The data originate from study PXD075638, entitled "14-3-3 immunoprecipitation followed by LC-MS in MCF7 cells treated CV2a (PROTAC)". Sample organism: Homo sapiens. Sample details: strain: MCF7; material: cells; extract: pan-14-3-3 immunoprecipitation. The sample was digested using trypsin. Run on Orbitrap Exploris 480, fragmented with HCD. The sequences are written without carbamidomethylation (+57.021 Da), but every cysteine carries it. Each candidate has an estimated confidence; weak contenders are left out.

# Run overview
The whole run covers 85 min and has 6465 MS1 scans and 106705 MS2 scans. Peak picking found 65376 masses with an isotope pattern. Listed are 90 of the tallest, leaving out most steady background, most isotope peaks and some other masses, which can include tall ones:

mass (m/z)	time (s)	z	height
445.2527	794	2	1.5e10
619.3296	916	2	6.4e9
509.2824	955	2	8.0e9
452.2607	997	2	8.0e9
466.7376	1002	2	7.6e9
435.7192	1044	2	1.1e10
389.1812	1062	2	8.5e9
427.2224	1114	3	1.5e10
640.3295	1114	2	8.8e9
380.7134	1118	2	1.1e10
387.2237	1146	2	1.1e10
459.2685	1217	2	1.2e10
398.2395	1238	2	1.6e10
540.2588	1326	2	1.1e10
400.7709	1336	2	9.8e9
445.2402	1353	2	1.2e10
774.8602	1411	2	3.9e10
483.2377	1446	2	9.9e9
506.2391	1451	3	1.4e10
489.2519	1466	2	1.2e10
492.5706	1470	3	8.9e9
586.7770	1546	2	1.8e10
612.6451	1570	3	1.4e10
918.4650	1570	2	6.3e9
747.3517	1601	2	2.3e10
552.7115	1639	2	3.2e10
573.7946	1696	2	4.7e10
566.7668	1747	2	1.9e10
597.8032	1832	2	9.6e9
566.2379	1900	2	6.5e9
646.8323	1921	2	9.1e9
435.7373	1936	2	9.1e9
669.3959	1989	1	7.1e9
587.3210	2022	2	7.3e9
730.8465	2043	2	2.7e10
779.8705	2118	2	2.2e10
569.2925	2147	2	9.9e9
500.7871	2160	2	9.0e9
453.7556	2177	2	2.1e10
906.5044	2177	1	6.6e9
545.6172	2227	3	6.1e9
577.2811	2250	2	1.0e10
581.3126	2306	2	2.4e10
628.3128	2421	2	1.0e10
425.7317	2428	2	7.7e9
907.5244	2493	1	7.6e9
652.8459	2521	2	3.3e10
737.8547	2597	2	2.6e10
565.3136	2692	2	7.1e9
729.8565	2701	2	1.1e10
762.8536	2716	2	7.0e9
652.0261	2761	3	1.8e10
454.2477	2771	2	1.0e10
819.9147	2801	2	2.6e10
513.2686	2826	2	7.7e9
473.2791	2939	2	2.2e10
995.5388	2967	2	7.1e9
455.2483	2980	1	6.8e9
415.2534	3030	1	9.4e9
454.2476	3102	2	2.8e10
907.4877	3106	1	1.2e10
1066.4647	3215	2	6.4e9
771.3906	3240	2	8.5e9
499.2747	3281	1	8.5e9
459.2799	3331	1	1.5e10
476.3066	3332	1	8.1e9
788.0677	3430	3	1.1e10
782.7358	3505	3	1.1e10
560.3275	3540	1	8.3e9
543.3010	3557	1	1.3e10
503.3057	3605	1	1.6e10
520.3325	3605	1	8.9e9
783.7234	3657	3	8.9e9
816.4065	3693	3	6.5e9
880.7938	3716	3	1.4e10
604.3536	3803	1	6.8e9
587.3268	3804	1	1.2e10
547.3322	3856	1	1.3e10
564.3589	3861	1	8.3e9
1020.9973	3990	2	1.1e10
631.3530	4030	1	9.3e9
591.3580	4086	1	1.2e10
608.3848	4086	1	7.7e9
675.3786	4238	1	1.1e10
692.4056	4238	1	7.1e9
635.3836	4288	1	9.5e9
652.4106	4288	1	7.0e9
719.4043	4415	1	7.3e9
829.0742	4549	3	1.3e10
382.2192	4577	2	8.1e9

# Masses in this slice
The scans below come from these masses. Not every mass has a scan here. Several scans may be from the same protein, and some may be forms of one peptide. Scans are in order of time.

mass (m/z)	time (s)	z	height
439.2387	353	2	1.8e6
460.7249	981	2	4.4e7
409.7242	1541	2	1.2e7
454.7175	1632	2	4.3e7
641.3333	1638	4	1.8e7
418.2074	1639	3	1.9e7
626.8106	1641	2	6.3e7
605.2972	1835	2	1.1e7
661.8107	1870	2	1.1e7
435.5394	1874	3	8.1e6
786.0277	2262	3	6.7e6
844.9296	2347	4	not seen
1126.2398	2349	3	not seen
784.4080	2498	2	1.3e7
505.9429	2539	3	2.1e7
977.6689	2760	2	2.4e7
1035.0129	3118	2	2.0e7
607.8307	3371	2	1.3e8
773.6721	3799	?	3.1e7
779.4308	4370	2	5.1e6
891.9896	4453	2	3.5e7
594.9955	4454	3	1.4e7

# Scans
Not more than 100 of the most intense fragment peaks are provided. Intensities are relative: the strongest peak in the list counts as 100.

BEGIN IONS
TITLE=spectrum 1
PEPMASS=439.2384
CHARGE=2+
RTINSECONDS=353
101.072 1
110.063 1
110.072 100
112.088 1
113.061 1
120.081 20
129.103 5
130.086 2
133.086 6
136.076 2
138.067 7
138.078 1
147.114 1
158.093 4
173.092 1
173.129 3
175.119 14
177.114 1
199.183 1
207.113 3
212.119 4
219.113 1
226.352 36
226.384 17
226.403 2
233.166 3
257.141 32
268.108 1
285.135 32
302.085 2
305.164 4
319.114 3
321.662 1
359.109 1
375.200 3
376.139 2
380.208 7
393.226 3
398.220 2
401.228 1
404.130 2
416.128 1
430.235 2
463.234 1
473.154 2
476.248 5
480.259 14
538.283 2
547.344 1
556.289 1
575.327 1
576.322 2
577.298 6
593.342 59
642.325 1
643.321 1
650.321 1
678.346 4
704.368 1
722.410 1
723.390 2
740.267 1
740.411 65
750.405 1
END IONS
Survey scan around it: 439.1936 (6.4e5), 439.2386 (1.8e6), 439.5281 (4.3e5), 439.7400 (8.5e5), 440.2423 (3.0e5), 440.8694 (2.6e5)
Assignments: 175.119 (y1 +R), 393.226 (y3 +AF), 480.259 (y4 +S), 593.342 (y5 +L), 740.411 (y6 +F), 285.135 (b2 +HF), 398.220 (b3 +L), 556.289 (b5 +SA), 158.093 (y1-NH3), 305.164 (y2-NH3), 463.234 (y4-NH3), 575.327 (y5-H2O), 576.322 (y5-NH3), 723.390 (y6-NH3), 380.208 (b3-H2O), 538.283 (b5-H2O), 257.141 (a2), 430.235 (parent-H2O(2+)), 219.113 (AF internal), 110.072 (immonium H), 112.088 (immonium R-NH3), 120.081 (immonium F)
Ranked matches:
* HFLSAFR - confident, 99%
Protein: Protein FAM83H (FAM83H, Q6ZRV2)

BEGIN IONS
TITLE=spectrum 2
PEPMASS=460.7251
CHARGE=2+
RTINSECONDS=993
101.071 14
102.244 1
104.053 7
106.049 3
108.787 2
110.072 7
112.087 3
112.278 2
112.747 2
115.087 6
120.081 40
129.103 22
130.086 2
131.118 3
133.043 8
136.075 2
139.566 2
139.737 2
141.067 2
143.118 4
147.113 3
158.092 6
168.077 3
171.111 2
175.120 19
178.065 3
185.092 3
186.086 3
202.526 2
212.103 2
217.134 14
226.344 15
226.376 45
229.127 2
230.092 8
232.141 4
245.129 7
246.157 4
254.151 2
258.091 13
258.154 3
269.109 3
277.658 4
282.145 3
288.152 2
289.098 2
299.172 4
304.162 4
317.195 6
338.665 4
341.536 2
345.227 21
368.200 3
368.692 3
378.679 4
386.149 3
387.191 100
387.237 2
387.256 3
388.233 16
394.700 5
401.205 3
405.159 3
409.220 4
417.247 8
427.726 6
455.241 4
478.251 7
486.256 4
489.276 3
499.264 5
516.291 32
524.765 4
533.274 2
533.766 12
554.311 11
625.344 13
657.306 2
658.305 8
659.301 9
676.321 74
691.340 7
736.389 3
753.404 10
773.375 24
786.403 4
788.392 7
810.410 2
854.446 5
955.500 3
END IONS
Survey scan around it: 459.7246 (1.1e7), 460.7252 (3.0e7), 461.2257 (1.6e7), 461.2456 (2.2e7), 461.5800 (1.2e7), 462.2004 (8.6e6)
Assignments: 175.120 (y1 +R), 246.157 (y2 +A), 317.195 (y3 +A), 388.233 (y4 +A), 516.291 (y5 +Q), 676.321 (y6 +C), 338.665 (y6(2+)), 773.375 (y7 +P), 387.191 (y7(2+)), 245.129 (b2 +FP), 405.159 (b3 +C), 158.092 (y1-NH3), 499.264 (y5-NH3), 659.301 (y6-NH3), 378.679 (y7-NH3(2+)), 217.134 (a2), 258.091 (PC internal), 289.098 (CQ internal), 386.149 (PCQ internal), 101.071 (immonium Q), 112.087 (immonium R-NH3), 120.081 (immonium F), 133.043 (immonium C(cam))
Ranked matches:
* FPCQAAAR - confident, 99%
Protein: Protein FAM83H (FAM83H, Q6ZRV2)

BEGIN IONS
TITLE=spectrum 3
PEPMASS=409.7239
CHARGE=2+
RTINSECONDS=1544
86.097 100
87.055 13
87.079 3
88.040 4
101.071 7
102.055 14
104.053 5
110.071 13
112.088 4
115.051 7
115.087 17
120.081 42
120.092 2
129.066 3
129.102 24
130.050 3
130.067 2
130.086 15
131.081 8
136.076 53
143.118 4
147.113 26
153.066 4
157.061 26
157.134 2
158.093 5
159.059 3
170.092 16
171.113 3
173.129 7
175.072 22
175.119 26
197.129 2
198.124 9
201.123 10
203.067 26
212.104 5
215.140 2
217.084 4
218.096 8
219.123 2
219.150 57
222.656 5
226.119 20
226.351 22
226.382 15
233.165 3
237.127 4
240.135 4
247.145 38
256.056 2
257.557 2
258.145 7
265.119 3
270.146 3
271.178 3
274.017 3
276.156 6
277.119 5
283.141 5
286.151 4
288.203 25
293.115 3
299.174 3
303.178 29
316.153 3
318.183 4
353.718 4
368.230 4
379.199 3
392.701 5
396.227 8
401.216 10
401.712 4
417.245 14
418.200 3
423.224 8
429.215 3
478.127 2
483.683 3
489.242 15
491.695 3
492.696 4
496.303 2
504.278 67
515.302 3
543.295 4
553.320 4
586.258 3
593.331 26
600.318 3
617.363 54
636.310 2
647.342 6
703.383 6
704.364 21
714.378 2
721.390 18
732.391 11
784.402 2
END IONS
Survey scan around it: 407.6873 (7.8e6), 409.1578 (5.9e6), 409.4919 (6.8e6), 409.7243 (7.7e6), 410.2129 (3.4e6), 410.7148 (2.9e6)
Assignments: 147.113 (y1 +K), 276.156 (y2 +E), 423.224 (y3 +F), 593.331 (y5 +GL), 721.390 (y6 +Q), 226.119 (b2 +PQ), 283.141 (b3 +G), 396.227 (b4 +L), 543.295 (b5 +F), 129.102 (y1-H2O), 130.086 (y1-NH3), 258.145 (y2-H2O), 703.383 (y6-H2O), 704.364 (y6-NH3), 379.199 (b4-NH3), 198.124 (a2), 368.230 (a4), 515.302 (a5), 401.216 (parent-NH3(2+)), 299.174 (QGL internal), 318.183 (GLF internal), 86.097 (immonium L/I), 101.071 (immonium Q), 102.055 (immonium E), 120.081 (immonium F)
Ranked matches:
* PQGLFEK - confident, 99%
Protein: Protein FAM83H (FAM83H, Q6ZRV2)

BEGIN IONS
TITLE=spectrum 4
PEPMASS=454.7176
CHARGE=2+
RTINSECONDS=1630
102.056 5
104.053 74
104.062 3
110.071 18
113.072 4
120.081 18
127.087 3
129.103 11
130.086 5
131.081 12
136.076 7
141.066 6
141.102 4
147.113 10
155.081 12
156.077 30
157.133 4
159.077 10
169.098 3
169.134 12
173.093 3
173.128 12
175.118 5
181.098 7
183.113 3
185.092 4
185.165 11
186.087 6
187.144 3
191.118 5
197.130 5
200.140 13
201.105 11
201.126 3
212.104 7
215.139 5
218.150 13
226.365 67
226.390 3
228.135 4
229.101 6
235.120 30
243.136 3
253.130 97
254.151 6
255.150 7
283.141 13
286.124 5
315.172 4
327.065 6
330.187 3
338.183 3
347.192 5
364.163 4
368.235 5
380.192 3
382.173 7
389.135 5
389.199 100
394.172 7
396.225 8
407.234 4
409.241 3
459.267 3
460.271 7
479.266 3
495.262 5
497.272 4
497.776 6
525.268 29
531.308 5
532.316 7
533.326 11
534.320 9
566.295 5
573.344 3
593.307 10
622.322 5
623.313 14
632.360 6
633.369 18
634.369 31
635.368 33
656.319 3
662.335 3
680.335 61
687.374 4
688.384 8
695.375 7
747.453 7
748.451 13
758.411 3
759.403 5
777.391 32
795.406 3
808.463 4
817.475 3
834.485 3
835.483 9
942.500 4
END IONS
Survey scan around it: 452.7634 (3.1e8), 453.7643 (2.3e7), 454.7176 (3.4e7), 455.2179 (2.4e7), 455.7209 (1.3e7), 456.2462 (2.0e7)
Assignments: 156.077 (y1 +H), 253.130 (y2 +P), 382.173 (y3 +E), 495.262 (y4 +L), 566.295 (y5 +A), 623.313 (y6 +G), 680.335 (y7 +G), 777.391 (y8 +P), 389.199 (y8(2+)), 229.101 (b2 +MP), 286.124 (b3 +G), 235.120 (y2-H2O), 364.163 (y3-H2O), 662.335 (y7-H2O), 380.192 (y8-H2O(2+)), 201.105 (a2), 127.087 (PG-CO internal), 155.081 (PG internal), 186.087 (GGA internal), 212.104 (PGG internal), 215.139 (LE-CO internal), 243.136 (LE internal), 283.141 (PGGA internal), 396.225 (PGGAL internal), 525.268 (PGGALE internal), 102.056 (immonium E), 104.053 (immonium M), 110.071 (immonium H)
Ranked matches:
* MPGGALEPH - confident, 99%
Protein: Protein FAM83H (FAM83H, Q6ZRV2)

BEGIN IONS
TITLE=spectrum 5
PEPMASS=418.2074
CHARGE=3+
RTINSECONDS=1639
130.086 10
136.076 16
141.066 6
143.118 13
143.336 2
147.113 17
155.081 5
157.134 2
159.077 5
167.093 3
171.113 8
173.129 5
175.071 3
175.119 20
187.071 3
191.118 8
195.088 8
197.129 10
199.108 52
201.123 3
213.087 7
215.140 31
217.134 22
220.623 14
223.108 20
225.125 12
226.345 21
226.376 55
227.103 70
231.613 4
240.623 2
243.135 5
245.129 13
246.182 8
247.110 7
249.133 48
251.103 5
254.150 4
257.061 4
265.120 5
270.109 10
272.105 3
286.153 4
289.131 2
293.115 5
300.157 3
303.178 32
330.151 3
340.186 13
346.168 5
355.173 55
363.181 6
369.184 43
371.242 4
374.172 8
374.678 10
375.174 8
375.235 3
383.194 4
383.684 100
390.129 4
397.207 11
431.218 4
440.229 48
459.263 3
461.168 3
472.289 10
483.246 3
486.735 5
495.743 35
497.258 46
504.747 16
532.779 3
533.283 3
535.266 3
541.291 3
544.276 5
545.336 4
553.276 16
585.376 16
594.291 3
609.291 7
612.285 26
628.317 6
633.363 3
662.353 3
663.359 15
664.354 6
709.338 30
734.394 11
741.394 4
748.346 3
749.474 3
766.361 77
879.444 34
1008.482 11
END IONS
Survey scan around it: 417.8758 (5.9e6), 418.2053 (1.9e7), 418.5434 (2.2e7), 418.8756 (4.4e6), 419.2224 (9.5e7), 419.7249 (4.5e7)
Assignments: 175.119 (y1 +R), 303.178 (y2 +Q), 220.623 (y3(2+) +H), 497.258 (y4 +G), 249.133 (y4(2+)), 612.285 (y5 +D), 709.338 (y6 +P), 355.173 (y6(2+)), 766.361 (y7 +G), 383.684 (y7(2+)), 879.444 (y8 +L), 1008.482 (y9 +E), 504.747 (y9(2+)), 553.276 (y10(2+) +P), 369.184 (y10(3+)), 245.129 (b2 +FP), 374.172 (b3 +E), 544.276 (b5 +LG), 286.153 (y2-NH3), 346.168 (y6-H2O(2+)), 748.346 (y7-H2O), 374.678 (y7-H2O(2+)), 375.174 (y7-NH3(2+)), 431.218 (y8-H2O(2+)), 495.743 (y9-H2O(2+)), 217.134 (a2), 143.118 (LG-CO internal), 155.081 (GP internal), 167.093 (GH-CO internal), 171.113 (LG internal), 195.088 (GH internal), 199.108 (PE-CO internal), 213.087 (PD internal), 215.140 (EL-CO internal), 225.125 (EL-H2O internal), 227.103 (PE internal), 243.135 (EL internal), 270.109 (GPD internal), 300.157 (ELG internal), 340.186 (PEL internal), 383.194 (LGPD internal), 397.207 (PELG internal), 609.291 (PELGPD internal)
Ranked matches:
* FPELGPDGHQR - confident, 99%
Protein: Protein FAM83H (FAM83H, Q6ZRV2)

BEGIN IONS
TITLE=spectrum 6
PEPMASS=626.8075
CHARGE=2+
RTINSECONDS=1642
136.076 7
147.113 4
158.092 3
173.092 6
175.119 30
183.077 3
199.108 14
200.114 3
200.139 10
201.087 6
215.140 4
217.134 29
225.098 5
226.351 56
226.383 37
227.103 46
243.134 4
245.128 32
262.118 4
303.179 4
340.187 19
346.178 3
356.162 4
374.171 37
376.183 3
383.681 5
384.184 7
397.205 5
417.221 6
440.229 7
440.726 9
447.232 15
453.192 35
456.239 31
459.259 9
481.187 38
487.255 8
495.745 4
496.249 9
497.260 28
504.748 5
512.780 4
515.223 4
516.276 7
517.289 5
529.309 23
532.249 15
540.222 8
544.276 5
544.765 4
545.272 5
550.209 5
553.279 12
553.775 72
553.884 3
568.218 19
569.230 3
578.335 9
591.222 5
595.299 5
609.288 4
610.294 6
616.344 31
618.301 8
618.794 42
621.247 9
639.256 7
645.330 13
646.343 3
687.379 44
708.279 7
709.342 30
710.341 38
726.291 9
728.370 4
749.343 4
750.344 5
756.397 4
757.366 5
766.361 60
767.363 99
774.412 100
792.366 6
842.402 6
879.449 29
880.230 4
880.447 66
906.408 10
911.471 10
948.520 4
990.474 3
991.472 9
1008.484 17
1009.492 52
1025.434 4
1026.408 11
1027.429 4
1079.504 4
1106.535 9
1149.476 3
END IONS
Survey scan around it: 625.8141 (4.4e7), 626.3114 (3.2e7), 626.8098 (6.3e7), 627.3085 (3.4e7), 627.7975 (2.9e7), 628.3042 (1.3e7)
Same neutral mass as scan 5, in a different charge state and at about the same time. The peaks in common include scan 5's y4, y6, y7, y7(2+), y8, y9, y9(2+) and y10(2+).
Assignments: 175.119 (y1 +R), 303.179 (y2 +Q), 440.229 (y3 +H), 497.260 (y4 +G), 709.342 (y6 +PD), 766.361 (y7 +G), 383.681 (y7(2+)), 879.449 (y8 +L), 1008.484 (y9 +E), 504.748 (y9(2+)), 553.279 (y10(2+) +P), 245.128 (b2 +FP), 374.171 (b3 +E), 487.255 (b4 +L), 544.276 (b5 +G), 158.092 (y1-NH3), 749.343 (y7-NH3), 990.474 (y9-H2O), 991.472 (y9-NH3), 495.745 (y9-H2O(2+)), 544.765 (y10-NH3(2+)), 356.162 (b3-H2O), 217.134 (a2), 346.178 (a3), 459.259 (a4), 618.301 (parent-NH3(2+)), 340.187 (PEL internal), 397.205 (PELG internal), 609.288 (PELGPD internal)
Ranked matches:
* FPELGPDGHQR - confident, 99%
Protein: Protein FAM83H (FAM83H, Q6ZRV2)
Probable co-eluting peptide: EAFNM(ox)IDQNR (2+, m/z 627.28): 201.087 (b2), 417.221 (y3), 532.249 (y4), 645.330 (y5), 792.366 (y6), 906.408 (y7)

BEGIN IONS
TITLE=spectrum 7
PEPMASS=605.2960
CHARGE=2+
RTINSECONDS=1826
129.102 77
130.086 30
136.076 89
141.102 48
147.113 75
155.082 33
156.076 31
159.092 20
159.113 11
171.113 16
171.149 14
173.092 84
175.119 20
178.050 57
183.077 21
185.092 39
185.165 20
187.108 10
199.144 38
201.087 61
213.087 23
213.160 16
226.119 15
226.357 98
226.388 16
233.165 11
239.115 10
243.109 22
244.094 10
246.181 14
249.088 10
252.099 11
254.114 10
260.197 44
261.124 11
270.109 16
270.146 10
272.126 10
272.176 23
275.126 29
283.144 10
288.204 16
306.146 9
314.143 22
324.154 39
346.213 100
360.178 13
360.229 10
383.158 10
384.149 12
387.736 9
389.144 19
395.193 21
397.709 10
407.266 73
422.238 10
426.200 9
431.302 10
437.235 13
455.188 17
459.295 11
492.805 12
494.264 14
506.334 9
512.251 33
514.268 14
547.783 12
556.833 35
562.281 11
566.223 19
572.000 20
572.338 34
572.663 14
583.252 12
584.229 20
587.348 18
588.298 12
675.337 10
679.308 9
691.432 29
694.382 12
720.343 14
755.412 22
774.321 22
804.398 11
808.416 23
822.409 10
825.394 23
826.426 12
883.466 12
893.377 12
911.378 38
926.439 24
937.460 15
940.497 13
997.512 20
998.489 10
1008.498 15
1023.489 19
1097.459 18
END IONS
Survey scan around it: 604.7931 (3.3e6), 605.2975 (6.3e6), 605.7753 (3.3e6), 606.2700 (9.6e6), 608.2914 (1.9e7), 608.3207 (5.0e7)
Assignments: 156.076 (y1 +H), 243.109 (y2 +S), 314.143 (y3 +A), 514.268 (y5 +TV), 755.412 (y8 +GAI), 826.426 (y9 +A), 883.466 (y10 +G), 940.497 (y11 +G), 997.512 (y12 +G), 547.783 (y13(2+) +P), 213.087 (b2 +DP), 270.109 (b3 +G), 384.149 (b5 +GG), 455.188 (b6 +A), 583.252 (b8 +GA), 808.416 (y9-H2O), 252.099 (b3-H2O), 185.092 (a2)
Ranked matches:
* DPGGGAGAITVASH - fairly confident, 90%
Protein: Protein FAM83H (FAM83H, Q6ZRV2)

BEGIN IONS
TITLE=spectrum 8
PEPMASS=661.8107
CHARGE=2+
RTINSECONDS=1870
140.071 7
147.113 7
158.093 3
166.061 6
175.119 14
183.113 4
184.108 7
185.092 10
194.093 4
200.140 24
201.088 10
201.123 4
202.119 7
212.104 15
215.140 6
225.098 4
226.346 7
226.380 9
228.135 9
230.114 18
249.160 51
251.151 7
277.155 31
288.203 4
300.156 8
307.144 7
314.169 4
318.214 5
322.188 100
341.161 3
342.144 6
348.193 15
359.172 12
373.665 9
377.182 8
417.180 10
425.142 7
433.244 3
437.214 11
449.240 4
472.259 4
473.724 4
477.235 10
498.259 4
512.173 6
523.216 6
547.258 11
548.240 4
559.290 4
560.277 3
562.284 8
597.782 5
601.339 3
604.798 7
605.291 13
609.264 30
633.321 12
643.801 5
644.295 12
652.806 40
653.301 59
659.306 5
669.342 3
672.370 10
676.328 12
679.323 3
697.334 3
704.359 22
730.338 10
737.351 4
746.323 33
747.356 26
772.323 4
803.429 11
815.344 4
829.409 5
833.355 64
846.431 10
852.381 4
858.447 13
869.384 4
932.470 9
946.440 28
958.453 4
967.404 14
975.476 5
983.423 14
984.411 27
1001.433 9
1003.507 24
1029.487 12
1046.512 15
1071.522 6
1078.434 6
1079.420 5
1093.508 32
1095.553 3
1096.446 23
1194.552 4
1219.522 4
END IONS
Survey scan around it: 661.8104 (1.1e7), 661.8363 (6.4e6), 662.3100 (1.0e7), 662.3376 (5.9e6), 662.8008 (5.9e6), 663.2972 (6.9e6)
Assignments: 175.119 (y1 +R), 322.188 (y2 +F), 437.214 (y3 +D), 609.264 (y5 +GD), 746.323 (y6 +H), 373.665 (y6(2+)), 833.355 (y7 +S), 417.180 (y7(2+)), 946.440 (y8 +L), 473.724 (y8(2+)), 1093.508 (y9 +F), 547.258 (y9(2+)), 1194.552 (y10 +T), 597.782 (y10(2+)), 230.114 (b2 +QT), 377.182 (b3 +F), 1001.433 (b9), 158.093 (y1-NH3), 815.344 (y7-H2O), 212.104 (b2-H2O), 359.172 (b3-H2O), 472.259 (b4-H2O), 559.290 (b5-H2O), 560.277 (b5-NH3), 697.334 (b6-NH3), 869.384 (b8-NH3), 983.423 (b9-H2O), 984.411 (b9-NH3), 202.119 (a2), 652.806 (parent-H2O(2+)), 653.301 (parent-NH3(2+)), 183.113 (LS-H2O internal), 201.123 (LS internal), 225.098 (SH internal), 348.193 (FLS internal), 425.142 (HGDD internal), 449.240 (TFLS internal)
Ranked matches:
* QTFLSHGDDFR - confident, 99%
Protein: Protein FAM83H (FAM83H, Q6ZRV2)
Probable co-eluting peptide: NLEDDTLSECK (2+, m/z 662.29): 147.113 (y1), 228.135 (b2), 307.144 (y2), 523.216 (y4), 737.351 (y6), 852.381 (y7), 967.404 (y8), 1096.446 (y9)

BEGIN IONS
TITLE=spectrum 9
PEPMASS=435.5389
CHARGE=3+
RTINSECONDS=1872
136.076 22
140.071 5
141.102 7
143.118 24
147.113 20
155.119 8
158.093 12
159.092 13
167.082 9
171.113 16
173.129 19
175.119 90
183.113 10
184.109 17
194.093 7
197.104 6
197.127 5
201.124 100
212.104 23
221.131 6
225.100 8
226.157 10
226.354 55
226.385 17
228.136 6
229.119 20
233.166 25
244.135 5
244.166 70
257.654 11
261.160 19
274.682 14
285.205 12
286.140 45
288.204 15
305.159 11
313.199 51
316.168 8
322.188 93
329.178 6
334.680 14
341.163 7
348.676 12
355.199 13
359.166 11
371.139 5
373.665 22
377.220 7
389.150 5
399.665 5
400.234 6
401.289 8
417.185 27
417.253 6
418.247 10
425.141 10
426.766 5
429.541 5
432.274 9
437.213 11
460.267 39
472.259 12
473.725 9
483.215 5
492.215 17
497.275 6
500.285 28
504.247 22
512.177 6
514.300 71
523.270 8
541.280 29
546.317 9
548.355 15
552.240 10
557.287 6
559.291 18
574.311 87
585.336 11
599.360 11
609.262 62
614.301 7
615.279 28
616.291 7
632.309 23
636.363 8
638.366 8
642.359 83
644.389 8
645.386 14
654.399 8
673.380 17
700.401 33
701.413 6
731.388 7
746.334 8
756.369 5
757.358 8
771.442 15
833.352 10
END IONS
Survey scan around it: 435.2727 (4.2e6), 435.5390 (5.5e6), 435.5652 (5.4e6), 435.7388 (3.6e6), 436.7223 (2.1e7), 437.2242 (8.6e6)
Compared with scan 8, the neutral mass is about 18.01 Da lighter. Recurring here: scan 8's y2, y3, y5, y6, y6(2+), y7, y7(2+) and y8(2+). Moved by the same mass: that scan's b2 to 212.104, b3 to 359.166.
Assignments: 175.119 (y1 +R), 322.188 (y2 +F), 437.213 (y3 +D), 552.240 (y4 +D), 609.262 (y5 +G), 746.334 (y6 +H), 373.665 (y6(2+)), 833.352 (y7 +S), 417.185 (y7(2+)), 473.725 (y8(2+) +L), 212.104 (b2 +QT(-h2o)), 359.166 (b3 +F), 472.259 (b4 +L), 559.291 (b5 +S), 348.676 (b6(2+) +H), 492.215 (b9(2+) +GDD), 158.093 (y1-NH3), 305.159 (y2-NH3), 194.093 (b2-H2O), 341.163 (b3-H2O), 541.280 (b5-H2O), 483.215 (b9-H2O(2+)), 184.109 (a2), 429.541 (parent-H2O(3+)), 425.141 (HGDD internal)
Ranked matches:
* QT(-h2o)FLSHGDDFR - fairly confident, 85%
Protein: Protein FAM83H (FAM83H, Q6ZRV2)

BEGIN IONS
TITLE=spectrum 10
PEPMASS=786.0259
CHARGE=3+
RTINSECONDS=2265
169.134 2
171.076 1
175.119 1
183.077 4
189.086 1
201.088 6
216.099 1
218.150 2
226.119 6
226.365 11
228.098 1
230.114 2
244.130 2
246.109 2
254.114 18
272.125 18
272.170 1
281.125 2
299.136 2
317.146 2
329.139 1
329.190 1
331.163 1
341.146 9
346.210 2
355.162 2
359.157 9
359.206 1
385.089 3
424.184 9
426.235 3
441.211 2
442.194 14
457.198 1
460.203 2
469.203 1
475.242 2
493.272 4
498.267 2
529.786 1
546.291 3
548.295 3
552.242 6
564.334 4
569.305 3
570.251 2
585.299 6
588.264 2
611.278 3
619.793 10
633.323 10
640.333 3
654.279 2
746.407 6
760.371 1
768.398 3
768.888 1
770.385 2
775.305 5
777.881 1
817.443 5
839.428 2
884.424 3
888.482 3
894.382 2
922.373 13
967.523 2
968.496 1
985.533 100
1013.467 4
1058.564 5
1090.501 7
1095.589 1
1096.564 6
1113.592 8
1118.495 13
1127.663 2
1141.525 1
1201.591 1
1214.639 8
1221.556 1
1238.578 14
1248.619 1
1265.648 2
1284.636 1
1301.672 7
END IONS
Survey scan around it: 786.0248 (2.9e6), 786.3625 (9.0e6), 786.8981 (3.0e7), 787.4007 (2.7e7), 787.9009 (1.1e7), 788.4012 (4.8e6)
Assignments: 175.119 (y1 +R), 272.170 (y2 +P), 359.206 (y3 +S), 585.299 (y5 +PE), 770.385 (y7 +GQ), 884.424 (y8 +N), 1013.467 (y9 +E), 1141.525 (y10 +Q), 1238.578 (y11 +P), 619.793 (y11(2+)), 775.305 (b7), 922.373 (b8 +F), 1118.495 (b10 +PV), 1221.556 (y11-NH3), 611.278 (y11-NH3(2+)), 894.382 (a8), 1090.501 (a10)
Ranked matches:
* RMEDEGGFPVPQENGQPESPR - confident, 99%
Protein: Protein FAM83H (FAM83H, Q6ZRV2)

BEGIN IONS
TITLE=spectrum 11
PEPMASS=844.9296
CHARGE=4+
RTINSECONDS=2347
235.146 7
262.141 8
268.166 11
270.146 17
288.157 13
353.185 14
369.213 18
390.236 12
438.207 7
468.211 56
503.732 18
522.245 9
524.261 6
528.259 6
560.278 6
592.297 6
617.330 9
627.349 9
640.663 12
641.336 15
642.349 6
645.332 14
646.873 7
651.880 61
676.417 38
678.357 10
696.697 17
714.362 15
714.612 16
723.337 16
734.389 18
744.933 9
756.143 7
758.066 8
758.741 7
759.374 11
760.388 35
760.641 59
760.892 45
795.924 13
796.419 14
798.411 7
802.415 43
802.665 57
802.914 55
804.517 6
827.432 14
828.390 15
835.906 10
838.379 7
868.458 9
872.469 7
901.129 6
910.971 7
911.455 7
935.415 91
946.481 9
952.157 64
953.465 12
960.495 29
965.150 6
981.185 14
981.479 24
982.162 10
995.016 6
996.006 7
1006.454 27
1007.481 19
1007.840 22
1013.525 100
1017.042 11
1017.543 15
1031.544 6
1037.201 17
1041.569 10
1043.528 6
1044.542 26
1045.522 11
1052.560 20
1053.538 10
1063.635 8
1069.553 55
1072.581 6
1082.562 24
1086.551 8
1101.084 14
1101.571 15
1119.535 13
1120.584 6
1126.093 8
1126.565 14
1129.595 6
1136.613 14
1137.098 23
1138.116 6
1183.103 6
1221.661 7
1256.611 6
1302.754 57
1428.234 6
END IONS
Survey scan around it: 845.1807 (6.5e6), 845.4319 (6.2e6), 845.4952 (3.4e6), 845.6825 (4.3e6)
Assignments: 262.141 (y2 +DK), 390.236 (y3 +K), 592.297 (y5 +SD), 723.337 (y6 +M), 838.379 (y7 +D), 935.415 (y8 +P), 468.211 (y8(2+)), 1006.454 (y9 +A), 503.732 (y9(2+)), 1119.535 (y10 +L), 560.278 (y10(2+)), 1082.562 (y21(2+)), 1126.093 (y22(2+) +S), 1183.103 (y23(2+) +N), 952.157 (y28(3+)), 1013.525 (y30(3+) +PS), 1037.201 (y31(3+) +A), 1069.553 (y32(3+) +P), 268.166 (b3 +AVP), 1126.565 (b12), 1129.595 (b24(2+)), 1221.661 (b26(2+) +LA), 960.495 (y19-H2O(2+)), 1120.584 (b24-H2O(2+)), 1428.234 (b30-NH3(2+)), 353.185 (PAPS internal)
Ranked matches:
* AVPAPSPGPTHNSPELGRPPAAGVLAPDMSDKDK - fairly confident, 90%
Protein: Protein FAM83H (FAM83H, Q6ZRV2)

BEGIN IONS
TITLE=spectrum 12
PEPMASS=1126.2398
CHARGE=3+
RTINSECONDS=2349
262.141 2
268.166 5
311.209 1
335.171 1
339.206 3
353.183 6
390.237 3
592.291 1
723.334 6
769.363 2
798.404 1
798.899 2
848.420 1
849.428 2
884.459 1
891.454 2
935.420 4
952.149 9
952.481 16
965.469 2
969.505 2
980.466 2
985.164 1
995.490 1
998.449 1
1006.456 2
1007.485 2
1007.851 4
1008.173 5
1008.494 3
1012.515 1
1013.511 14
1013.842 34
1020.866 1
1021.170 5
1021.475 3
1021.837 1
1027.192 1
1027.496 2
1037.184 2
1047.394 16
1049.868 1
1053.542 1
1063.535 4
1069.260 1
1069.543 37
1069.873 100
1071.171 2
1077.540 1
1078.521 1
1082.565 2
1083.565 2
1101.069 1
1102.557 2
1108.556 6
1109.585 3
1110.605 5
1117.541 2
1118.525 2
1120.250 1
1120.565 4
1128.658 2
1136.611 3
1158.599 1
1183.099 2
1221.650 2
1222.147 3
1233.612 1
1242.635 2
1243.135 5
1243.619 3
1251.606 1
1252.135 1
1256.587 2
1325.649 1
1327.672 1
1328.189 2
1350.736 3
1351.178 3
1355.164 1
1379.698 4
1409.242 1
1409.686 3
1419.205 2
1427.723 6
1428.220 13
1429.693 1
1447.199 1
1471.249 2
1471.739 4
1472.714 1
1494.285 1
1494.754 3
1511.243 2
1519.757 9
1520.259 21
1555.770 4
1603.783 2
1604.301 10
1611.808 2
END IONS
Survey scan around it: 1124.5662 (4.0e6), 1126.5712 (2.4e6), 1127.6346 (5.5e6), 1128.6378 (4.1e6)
Same neutral mass as scan 11, in a different charge state and at about the same time. Recurring here: scan 11's y5, y6, y8, y9, y21(2+), y23(2+), y31(3+) and y32(3+).
Assignments: 262.141 (y2 +DK), 390.237 (y3 +K), 592.291 (y5 +SD), 723.334 (y6 +M), 935.420 (y8 +PD), 1006.456 (y9 +A), 1611.808 (y16), 884.459 (y17(2+) +R), 969.505 (y19(2+) +LG), 1082.565 (y21(2+) +PE), 1183.099 (y23(2+) +NS), 1251.606 (y24(2+) +H), 1427.723 (y28(2+)), 1471.249 (y29(2+) +S), 1519.757 (y30(2+) +P), 1037.184 (y31(3+) +A), 1603.783 (y32(2+) +P), 1069.543 (y32(3+)), 1102.557 (y33(3+) +V), 268.166 (b3 +AVP), 339.206 (b4 +A), 1012.515 (b11), 1221.650 (b26(2+)), 1327.672 (b28(2+) +PD), 1117.541 (y22-NH3(2+)), 1242.635 (y24-H2O(2+)), 1243.135 (y24-NH3(2+)), 1419.205 (y28-NH3(2+)), 1511.243 (y30-NH3(2+)), 1108.556 (b12-H2O), 1428.220 (b30-NH3(2+)), 311.209 (a4), 1120.250 (parent-H2O(3+)), 1120.565 (parent-NH3(3+)), 353.183 (PAPS internal), 1069.873 (y32(3+) isotope), 1222.147 (b26(2+) isotope), 1471.739 (y29(2+) isotope), 1520.259 (y30(2+) isotope)
Ranked matches:
* AVPAPSPGPTHNSPELGRPPAAGVLAPDMSDKDK - confident, 99%
Protein: Protein FAM83H (FAM83H, Q6ZRV2)

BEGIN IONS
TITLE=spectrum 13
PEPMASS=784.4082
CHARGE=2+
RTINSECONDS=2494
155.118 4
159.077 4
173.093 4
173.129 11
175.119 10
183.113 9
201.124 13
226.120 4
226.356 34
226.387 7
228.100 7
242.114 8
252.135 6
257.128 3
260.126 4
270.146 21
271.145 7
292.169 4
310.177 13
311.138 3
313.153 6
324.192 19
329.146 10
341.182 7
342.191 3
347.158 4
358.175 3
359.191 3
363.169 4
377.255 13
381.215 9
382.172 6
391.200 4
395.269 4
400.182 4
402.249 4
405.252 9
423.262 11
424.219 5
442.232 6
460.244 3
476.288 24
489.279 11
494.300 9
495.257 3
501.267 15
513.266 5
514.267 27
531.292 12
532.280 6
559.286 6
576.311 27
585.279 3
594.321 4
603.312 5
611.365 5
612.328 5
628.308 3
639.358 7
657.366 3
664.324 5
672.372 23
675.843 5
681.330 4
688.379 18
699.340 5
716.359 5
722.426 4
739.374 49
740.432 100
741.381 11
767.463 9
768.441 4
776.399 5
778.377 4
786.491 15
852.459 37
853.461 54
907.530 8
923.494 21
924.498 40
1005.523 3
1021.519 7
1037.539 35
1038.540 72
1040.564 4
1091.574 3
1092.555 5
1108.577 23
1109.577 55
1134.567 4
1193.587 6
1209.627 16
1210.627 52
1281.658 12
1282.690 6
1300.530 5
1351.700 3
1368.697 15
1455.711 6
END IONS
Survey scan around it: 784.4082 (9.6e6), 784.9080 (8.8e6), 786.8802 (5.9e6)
Assignments: 175.119 (y1 +R), 402.249 (y3 +NL), 489.279 (y4 +S), 576.311 (y5 +S), 739.374 (y6 +Y), 852.459 (y7 +L), 923.494 (y8 +A), 1037.539 (y9 +N), 1108.577 (y10 +A), 1209.627 (y11 +T), 201.124 (b2 +LS), 359.191 (b4 +SA), 460.244 (b5 +T), 716.359 (b8 +ANA), 559.286 (y5-NH3), 675.843 (y13-NH3(2+)), 183.113 (b2-H2O), 270.146 (b3-H2O), 341.182 (b4-H2O), 442.232 (b5-H2O), 513.266 (b6-H2O), 173.129 (a2), 242.114 (SAT-H2O internal), 260.126 (SAT internal), 347.158 (SSAT internal), 358.175 (ATAN internal)
Ranked matches:
* LSSATANALYSSNLR - confident, 99%
Protein: Protein FAM83H (FAM83H, Q6ZRV2)

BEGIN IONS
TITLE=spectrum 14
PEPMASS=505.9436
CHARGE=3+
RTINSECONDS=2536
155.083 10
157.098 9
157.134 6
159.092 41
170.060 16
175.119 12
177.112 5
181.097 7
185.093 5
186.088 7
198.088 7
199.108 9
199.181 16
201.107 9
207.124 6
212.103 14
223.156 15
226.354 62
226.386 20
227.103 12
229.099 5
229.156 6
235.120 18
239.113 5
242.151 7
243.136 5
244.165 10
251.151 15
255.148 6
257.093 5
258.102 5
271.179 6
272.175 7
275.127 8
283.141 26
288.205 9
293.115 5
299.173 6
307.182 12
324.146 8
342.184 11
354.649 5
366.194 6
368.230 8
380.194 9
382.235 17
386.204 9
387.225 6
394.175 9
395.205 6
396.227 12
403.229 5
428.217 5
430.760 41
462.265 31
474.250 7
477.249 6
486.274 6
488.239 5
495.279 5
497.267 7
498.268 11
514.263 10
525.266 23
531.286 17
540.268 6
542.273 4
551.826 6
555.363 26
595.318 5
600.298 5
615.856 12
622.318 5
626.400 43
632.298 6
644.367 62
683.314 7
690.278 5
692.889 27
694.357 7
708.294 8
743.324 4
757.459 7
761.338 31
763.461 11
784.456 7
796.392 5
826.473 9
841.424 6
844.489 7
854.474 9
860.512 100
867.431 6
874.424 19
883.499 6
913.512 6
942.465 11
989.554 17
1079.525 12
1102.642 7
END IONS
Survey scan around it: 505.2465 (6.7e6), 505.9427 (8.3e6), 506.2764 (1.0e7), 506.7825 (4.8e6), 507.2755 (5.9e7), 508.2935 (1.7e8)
Relative to scan 4, the neutral mass is about 607.39 Da heavier. Shared peaks include scan 4's b2. Moved by the same mass, divided by the ion's charge: scan 4's y1 to 763.461 (y7 here), y2 to 860.512 (y8 here), y3 to 989.554 (y9 here), y4 to 1102.642 (y10 here), y8(2+) to 692.889 (y14(2+) here).
Assignments: 229.156 (y2 +PL), 555.363 (y5 +GLR), 626.400 (y6 +A), 763.461 (y7 +H), 382.235 (y7(2+)), 860.512 (y8 +P), 430.760 (y8(2+)), 989.554 (y9 +E), 495.279 (y9(2+)), 1102.642 (y10 +L), 551.826 (y10(2+)), 615.856 (y12(2+) +GA), 644.367 (y13(2+) +G), 692.889 (y14(2+) +P), 462.265 (y14(3+)), 229.099 (b2 +MP), 368.230 (y3-NH3), 486.274 (y9-H2O(2+)), 201.107 (a2), 186.088 (GGA internal), 212.103 (PGG internal), 242.151 (GAL internal), 283.141 (PGGA internal), 299.173 (GGAL internal), 396.227 (PGGAL internal), 477.249 (LEPH internal), 525.266 (PGGALE internal)
Ranked matches:
* MPGGALEPHAGLRPL - confident, 99%
Protein: Protein FAM83H (FAM83H, Q6ZRV2)

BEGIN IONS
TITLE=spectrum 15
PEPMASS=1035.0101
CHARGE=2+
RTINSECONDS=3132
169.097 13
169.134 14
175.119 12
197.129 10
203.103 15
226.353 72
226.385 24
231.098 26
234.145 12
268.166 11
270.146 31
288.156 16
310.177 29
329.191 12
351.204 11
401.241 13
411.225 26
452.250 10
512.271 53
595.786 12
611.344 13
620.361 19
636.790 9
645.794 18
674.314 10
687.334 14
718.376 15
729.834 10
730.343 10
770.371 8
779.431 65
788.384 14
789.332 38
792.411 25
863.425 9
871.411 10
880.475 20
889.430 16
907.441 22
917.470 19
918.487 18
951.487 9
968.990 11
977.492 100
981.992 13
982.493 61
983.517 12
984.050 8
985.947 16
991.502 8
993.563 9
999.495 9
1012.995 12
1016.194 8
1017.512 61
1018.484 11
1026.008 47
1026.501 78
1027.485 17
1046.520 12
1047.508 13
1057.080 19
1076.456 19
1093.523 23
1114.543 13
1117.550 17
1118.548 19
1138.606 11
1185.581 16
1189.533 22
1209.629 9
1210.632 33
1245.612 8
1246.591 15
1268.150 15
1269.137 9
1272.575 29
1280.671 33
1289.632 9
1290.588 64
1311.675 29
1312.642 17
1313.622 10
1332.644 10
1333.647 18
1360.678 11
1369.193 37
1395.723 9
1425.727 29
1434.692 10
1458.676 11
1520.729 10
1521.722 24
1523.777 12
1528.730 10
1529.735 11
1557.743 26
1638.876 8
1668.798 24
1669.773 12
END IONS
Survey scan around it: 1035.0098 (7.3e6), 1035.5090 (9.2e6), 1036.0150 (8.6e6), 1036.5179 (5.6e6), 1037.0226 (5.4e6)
Assignments: 718.376 (y8), 917.470 (y11 +GAA), 1046.520 (y12 +E), 1117.550 (y13 +A), 1246.591 (y14 +Q(deam)), 1333.647 (y15 +S), 1434.692 (y16 +T), 1521.722 (y17 +S), 1668.798 (y18 +F), 991.502 (y21(2+) +SLI), 288.156 (b3 +SSL), 401.241 (b4 +I), 982.493 (y21-H2O(2+)), 270.146 (b3-H2O), 1026.008 (parent-H2O(2+)), 1026.501 (parent-NH3(2+)), 1118.548 (y13 isotope)
Ranked matches:
* SSLIFSTSQ(deam)AEGAAGAAAATEK - tentative, 60%
* SSLIFSTSQAEGAAGAAAATEK at M+1 - doubtful, 25%
Protein: Protein FAM83H (FAM83H, Q6ZRV2)

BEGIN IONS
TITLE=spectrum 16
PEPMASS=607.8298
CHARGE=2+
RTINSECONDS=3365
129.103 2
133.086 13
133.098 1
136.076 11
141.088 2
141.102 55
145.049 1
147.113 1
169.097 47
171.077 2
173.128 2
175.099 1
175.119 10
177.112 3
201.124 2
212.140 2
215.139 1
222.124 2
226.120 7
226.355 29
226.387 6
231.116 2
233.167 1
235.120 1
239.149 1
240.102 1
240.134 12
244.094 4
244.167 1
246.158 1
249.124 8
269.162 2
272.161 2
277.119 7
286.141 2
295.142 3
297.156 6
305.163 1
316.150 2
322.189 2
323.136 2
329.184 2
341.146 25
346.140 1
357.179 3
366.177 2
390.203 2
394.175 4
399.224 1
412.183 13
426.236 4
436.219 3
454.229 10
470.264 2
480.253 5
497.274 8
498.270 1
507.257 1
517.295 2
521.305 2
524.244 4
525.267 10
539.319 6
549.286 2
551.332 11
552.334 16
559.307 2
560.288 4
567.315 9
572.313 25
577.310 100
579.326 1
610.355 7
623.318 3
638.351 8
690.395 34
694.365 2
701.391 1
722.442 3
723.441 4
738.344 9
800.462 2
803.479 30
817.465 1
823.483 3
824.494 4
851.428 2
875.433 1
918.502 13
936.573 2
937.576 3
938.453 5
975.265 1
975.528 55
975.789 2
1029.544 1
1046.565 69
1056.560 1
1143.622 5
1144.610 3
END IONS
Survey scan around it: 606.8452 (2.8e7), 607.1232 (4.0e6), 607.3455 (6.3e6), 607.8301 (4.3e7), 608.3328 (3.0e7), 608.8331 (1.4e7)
Assignments: 175.119 (y1 +R), 322.189 (y2 +F), 480.253 (y4 +SA), 577.310 (y5 +P), 690.395 (y6 +L), 803.479 (y7 +L), 918.502 (y8 +D), 975.528 (y9 +G), 1046.565 (y10 +A), 1143.622 (y11 +P), 572.313 (y11(2+)), 169.097 (b2 +AP), 240.134 (b3 +A), 297.156 (b4 +G), 412.183 (b5 +D), 525.267 (b6 +L), 638.351 (b7 +L), 305.163 (y2-NH3), 560.288 (y5-NH3), 1029.544 (y10-NH3), 222.124 (b3-H2O), 394.175 (b5-H2O), 507.257 (b6-H2O), 141.102 (a2), 212.140 (a3), 269.162 (a4), 497.274 (a6), 610.355 (a7), 226.120 (PAG internal), 244.094 (AGD internal), 286.141 (GDL internal), 341.146 (PAGD internal), 357.179 (AGDL internal), 399.224 (GDLL internal), 454.229 (PAGDL internal), 567.315 (PAGDLL internal)
Ranked matches:
* APAGDLLPSAFR - confident, 99%
Protein: Protein FAM83H (FAM83H, Q6ZRV2)
Probable co-eluting peptide: EFSIDVGYER (2+, m/z 607.79): 277.119 (b2), 524.244 (y4), 623.318 (y5), 738.344 (y6), 851.428 (y7), 938.453 (y8)

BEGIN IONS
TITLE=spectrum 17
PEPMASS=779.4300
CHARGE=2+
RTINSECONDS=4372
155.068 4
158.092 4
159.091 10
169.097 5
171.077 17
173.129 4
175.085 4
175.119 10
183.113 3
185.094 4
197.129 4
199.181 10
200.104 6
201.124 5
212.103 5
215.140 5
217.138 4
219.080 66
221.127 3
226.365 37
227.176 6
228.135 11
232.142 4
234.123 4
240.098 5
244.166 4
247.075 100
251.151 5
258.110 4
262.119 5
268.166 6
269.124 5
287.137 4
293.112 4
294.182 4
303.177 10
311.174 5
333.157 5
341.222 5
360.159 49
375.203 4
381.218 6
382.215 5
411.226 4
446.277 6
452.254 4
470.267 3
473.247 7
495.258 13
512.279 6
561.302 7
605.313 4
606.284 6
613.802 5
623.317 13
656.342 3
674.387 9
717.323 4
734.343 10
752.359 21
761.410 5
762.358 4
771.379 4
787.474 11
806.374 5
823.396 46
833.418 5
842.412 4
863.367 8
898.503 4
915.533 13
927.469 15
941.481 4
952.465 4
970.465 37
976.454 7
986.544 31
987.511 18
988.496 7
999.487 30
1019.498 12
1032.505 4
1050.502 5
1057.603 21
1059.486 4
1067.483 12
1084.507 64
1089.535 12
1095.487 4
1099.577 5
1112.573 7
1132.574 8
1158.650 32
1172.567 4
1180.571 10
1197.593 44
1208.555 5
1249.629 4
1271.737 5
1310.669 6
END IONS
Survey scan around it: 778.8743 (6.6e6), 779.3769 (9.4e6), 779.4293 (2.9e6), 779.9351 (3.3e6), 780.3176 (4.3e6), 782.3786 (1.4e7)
Assignments: 175.119 (y1 +R), 232.142 (y2 +G), 446.277 (y4 +TL), 561.302 (y5 +D), 674.387 (y6 +L), 787.474 (y7 +L), 915.533 (y8 +Q), 1057.603 (y10 +AA), 1158.650 (y11 +T), 1271.737 (y12 +L), 200.104 (b3 +GAA), 287.137 (b4 +S), 158.092 (y1-NH3), 898.503 (y8-NH3), 269.124 (b4-H2O), 382.215 (b5-H2O)
Ranked matches:
* GAASLTAAQLLDTLGR - confident, 99%
Protein: Protein FAM83H (FAM83H, Q6ZRV2)

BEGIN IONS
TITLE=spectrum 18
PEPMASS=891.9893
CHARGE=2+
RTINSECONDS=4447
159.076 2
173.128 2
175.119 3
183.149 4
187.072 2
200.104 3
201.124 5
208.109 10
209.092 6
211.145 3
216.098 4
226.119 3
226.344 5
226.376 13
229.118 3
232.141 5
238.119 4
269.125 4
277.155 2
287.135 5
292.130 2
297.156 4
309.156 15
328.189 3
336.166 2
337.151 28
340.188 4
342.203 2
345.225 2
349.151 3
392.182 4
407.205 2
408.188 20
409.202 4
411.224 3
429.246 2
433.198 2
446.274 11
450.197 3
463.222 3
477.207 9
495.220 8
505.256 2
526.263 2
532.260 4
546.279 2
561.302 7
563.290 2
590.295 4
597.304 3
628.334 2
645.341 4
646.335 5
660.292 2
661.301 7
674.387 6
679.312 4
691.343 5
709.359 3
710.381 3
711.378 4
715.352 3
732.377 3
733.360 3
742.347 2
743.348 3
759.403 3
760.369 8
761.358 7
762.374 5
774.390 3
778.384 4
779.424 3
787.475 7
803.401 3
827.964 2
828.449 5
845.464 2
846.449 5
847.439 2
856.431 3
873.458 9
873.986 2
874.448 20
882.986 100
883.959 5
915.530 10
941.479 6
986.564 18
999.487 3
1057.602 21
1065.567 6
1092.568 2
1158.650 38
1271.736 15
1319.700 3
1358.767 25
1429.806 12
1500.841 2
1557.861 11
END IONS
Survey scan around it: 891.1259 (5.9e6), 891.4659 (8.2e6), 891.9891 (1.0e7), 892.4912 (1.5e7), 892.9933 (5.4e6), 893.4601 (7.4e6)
Against scan 17, this peptide measures about 225.12 Da heavier. The peaks in common include that scan's y4, y5, y6, y7, y8, y10, y11 and y12.
Assignments: 175.119 (y1 +R), 232.141 (y2 +G), 345.225 (y3 +L), 446.274 (y4 +T), 561.302 (y5 +D), 674.387 (y6 +L), 787.475 (y7 +L), 915.530 (y8 +Q), 986.564 (y9 +A), 1057.602 (y10 +A), 1158.650 (y11 +T), 1271.736 (y12 +L), 1358.767 (y13 +S), 1429.806 (y14 +A), 1500.841 (y15 +A), 1557.861 (y16 +G), 827.964 (y17(2+) +P), 226.119 (b2 +QP), 429.246 (y4-NH3), 208.109 (b2-H2O), 209.092 (b2-NH3), 336.166 (b4-H2O), 337.151 (b4-NH3), 407.205 (b5-H2O), 408.188 (b5-NH3), 495.220 (b6-NH3), 709.359 (b8-NH3), 1092.568 (b12-NH3), 1319.700 (b14-H2O), 882.986 (parent-H2O(2+)), 159.076 (AS internal), 173.128 (SL-CO internal), 200.104 (AQ internal), 201.124 (SL internal), 229.118 (LD internal), 287.135 (GAAS internal), 297.156 (PGAA internal), 342.203 (LLD internal)
Ranked matches:
* QPGAASLTAAQLLDTLGR - confident, 99%
Protein: Protein FAM83H (FAM83H, Q6ZRV2)

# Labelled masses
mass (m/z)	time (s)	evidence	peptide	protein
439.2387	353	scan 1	HFLSAFR	FAM83H
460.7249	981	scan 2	FPCQAAAR	FAM83H
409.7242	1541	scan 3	PQGLFEK	FAM83H
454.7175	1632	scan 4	MPGGALEPH	FAM83H
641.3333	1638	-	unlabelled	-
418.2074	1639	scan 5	FPELGPDGHQR	FAM83H
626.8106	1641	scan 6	FPELGPDGHQR	FAM83H
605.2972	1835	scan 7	DPGGGAGAITVASH	FAM83H
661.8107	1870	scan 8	QTFLSHGDDFR	FAM83H
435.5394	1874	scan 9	QT(-h2o)FLSHGDDFR	FAM83H
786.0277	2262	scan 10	RMEDEGGFPVPQENGQPESPR	FAM83H
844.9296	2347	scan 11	AVPAPSPGPTHNSPELGRPPAAGVLAPDMSDKDK	FAM83H
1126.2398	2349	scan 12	AVPAPSPGPTHNSPELGRPPAAGVLAPDMSDKDK	FAM83H
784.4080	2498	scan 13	LSSATANALYSSNLR	FAM83H
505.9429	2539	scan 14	MPGGALEPHAGLRPL	FAM83H
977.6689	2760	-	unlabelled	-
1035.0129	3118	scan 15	SSLIFSTSQ(deam)AEGAAGAAAATEK (uncertain)	FAM83H
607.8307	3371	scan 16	APAGDLLPSAFR	FAM83H
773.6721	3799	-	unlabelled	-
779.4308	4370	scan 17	GAASLTAAQLLDTLGR	FAM83H
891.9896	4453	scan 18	QPGAASLTAAQLLDTLGR	FAM83H
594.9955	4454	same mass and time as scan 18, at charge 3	QPGAASLTAAQLLDTLGR	FAM83H

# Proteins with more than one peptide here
- Scans 1, 2, 3, 4, 5, 6, 7, 8, 9, 10, 11, 12, 13, 14, 15, 16, 17 and 18: 15 peptides of Protein FAM83H (FAM83H, Q6ZRV2). These scans cover residues 349-355, 362-376, 432-442, 469-475, 497-507, 548-555, 620-631, 684-705, 747-760, 808-825, 980-1000, 1023-1037 and 1056-1089 of its 1179 residues.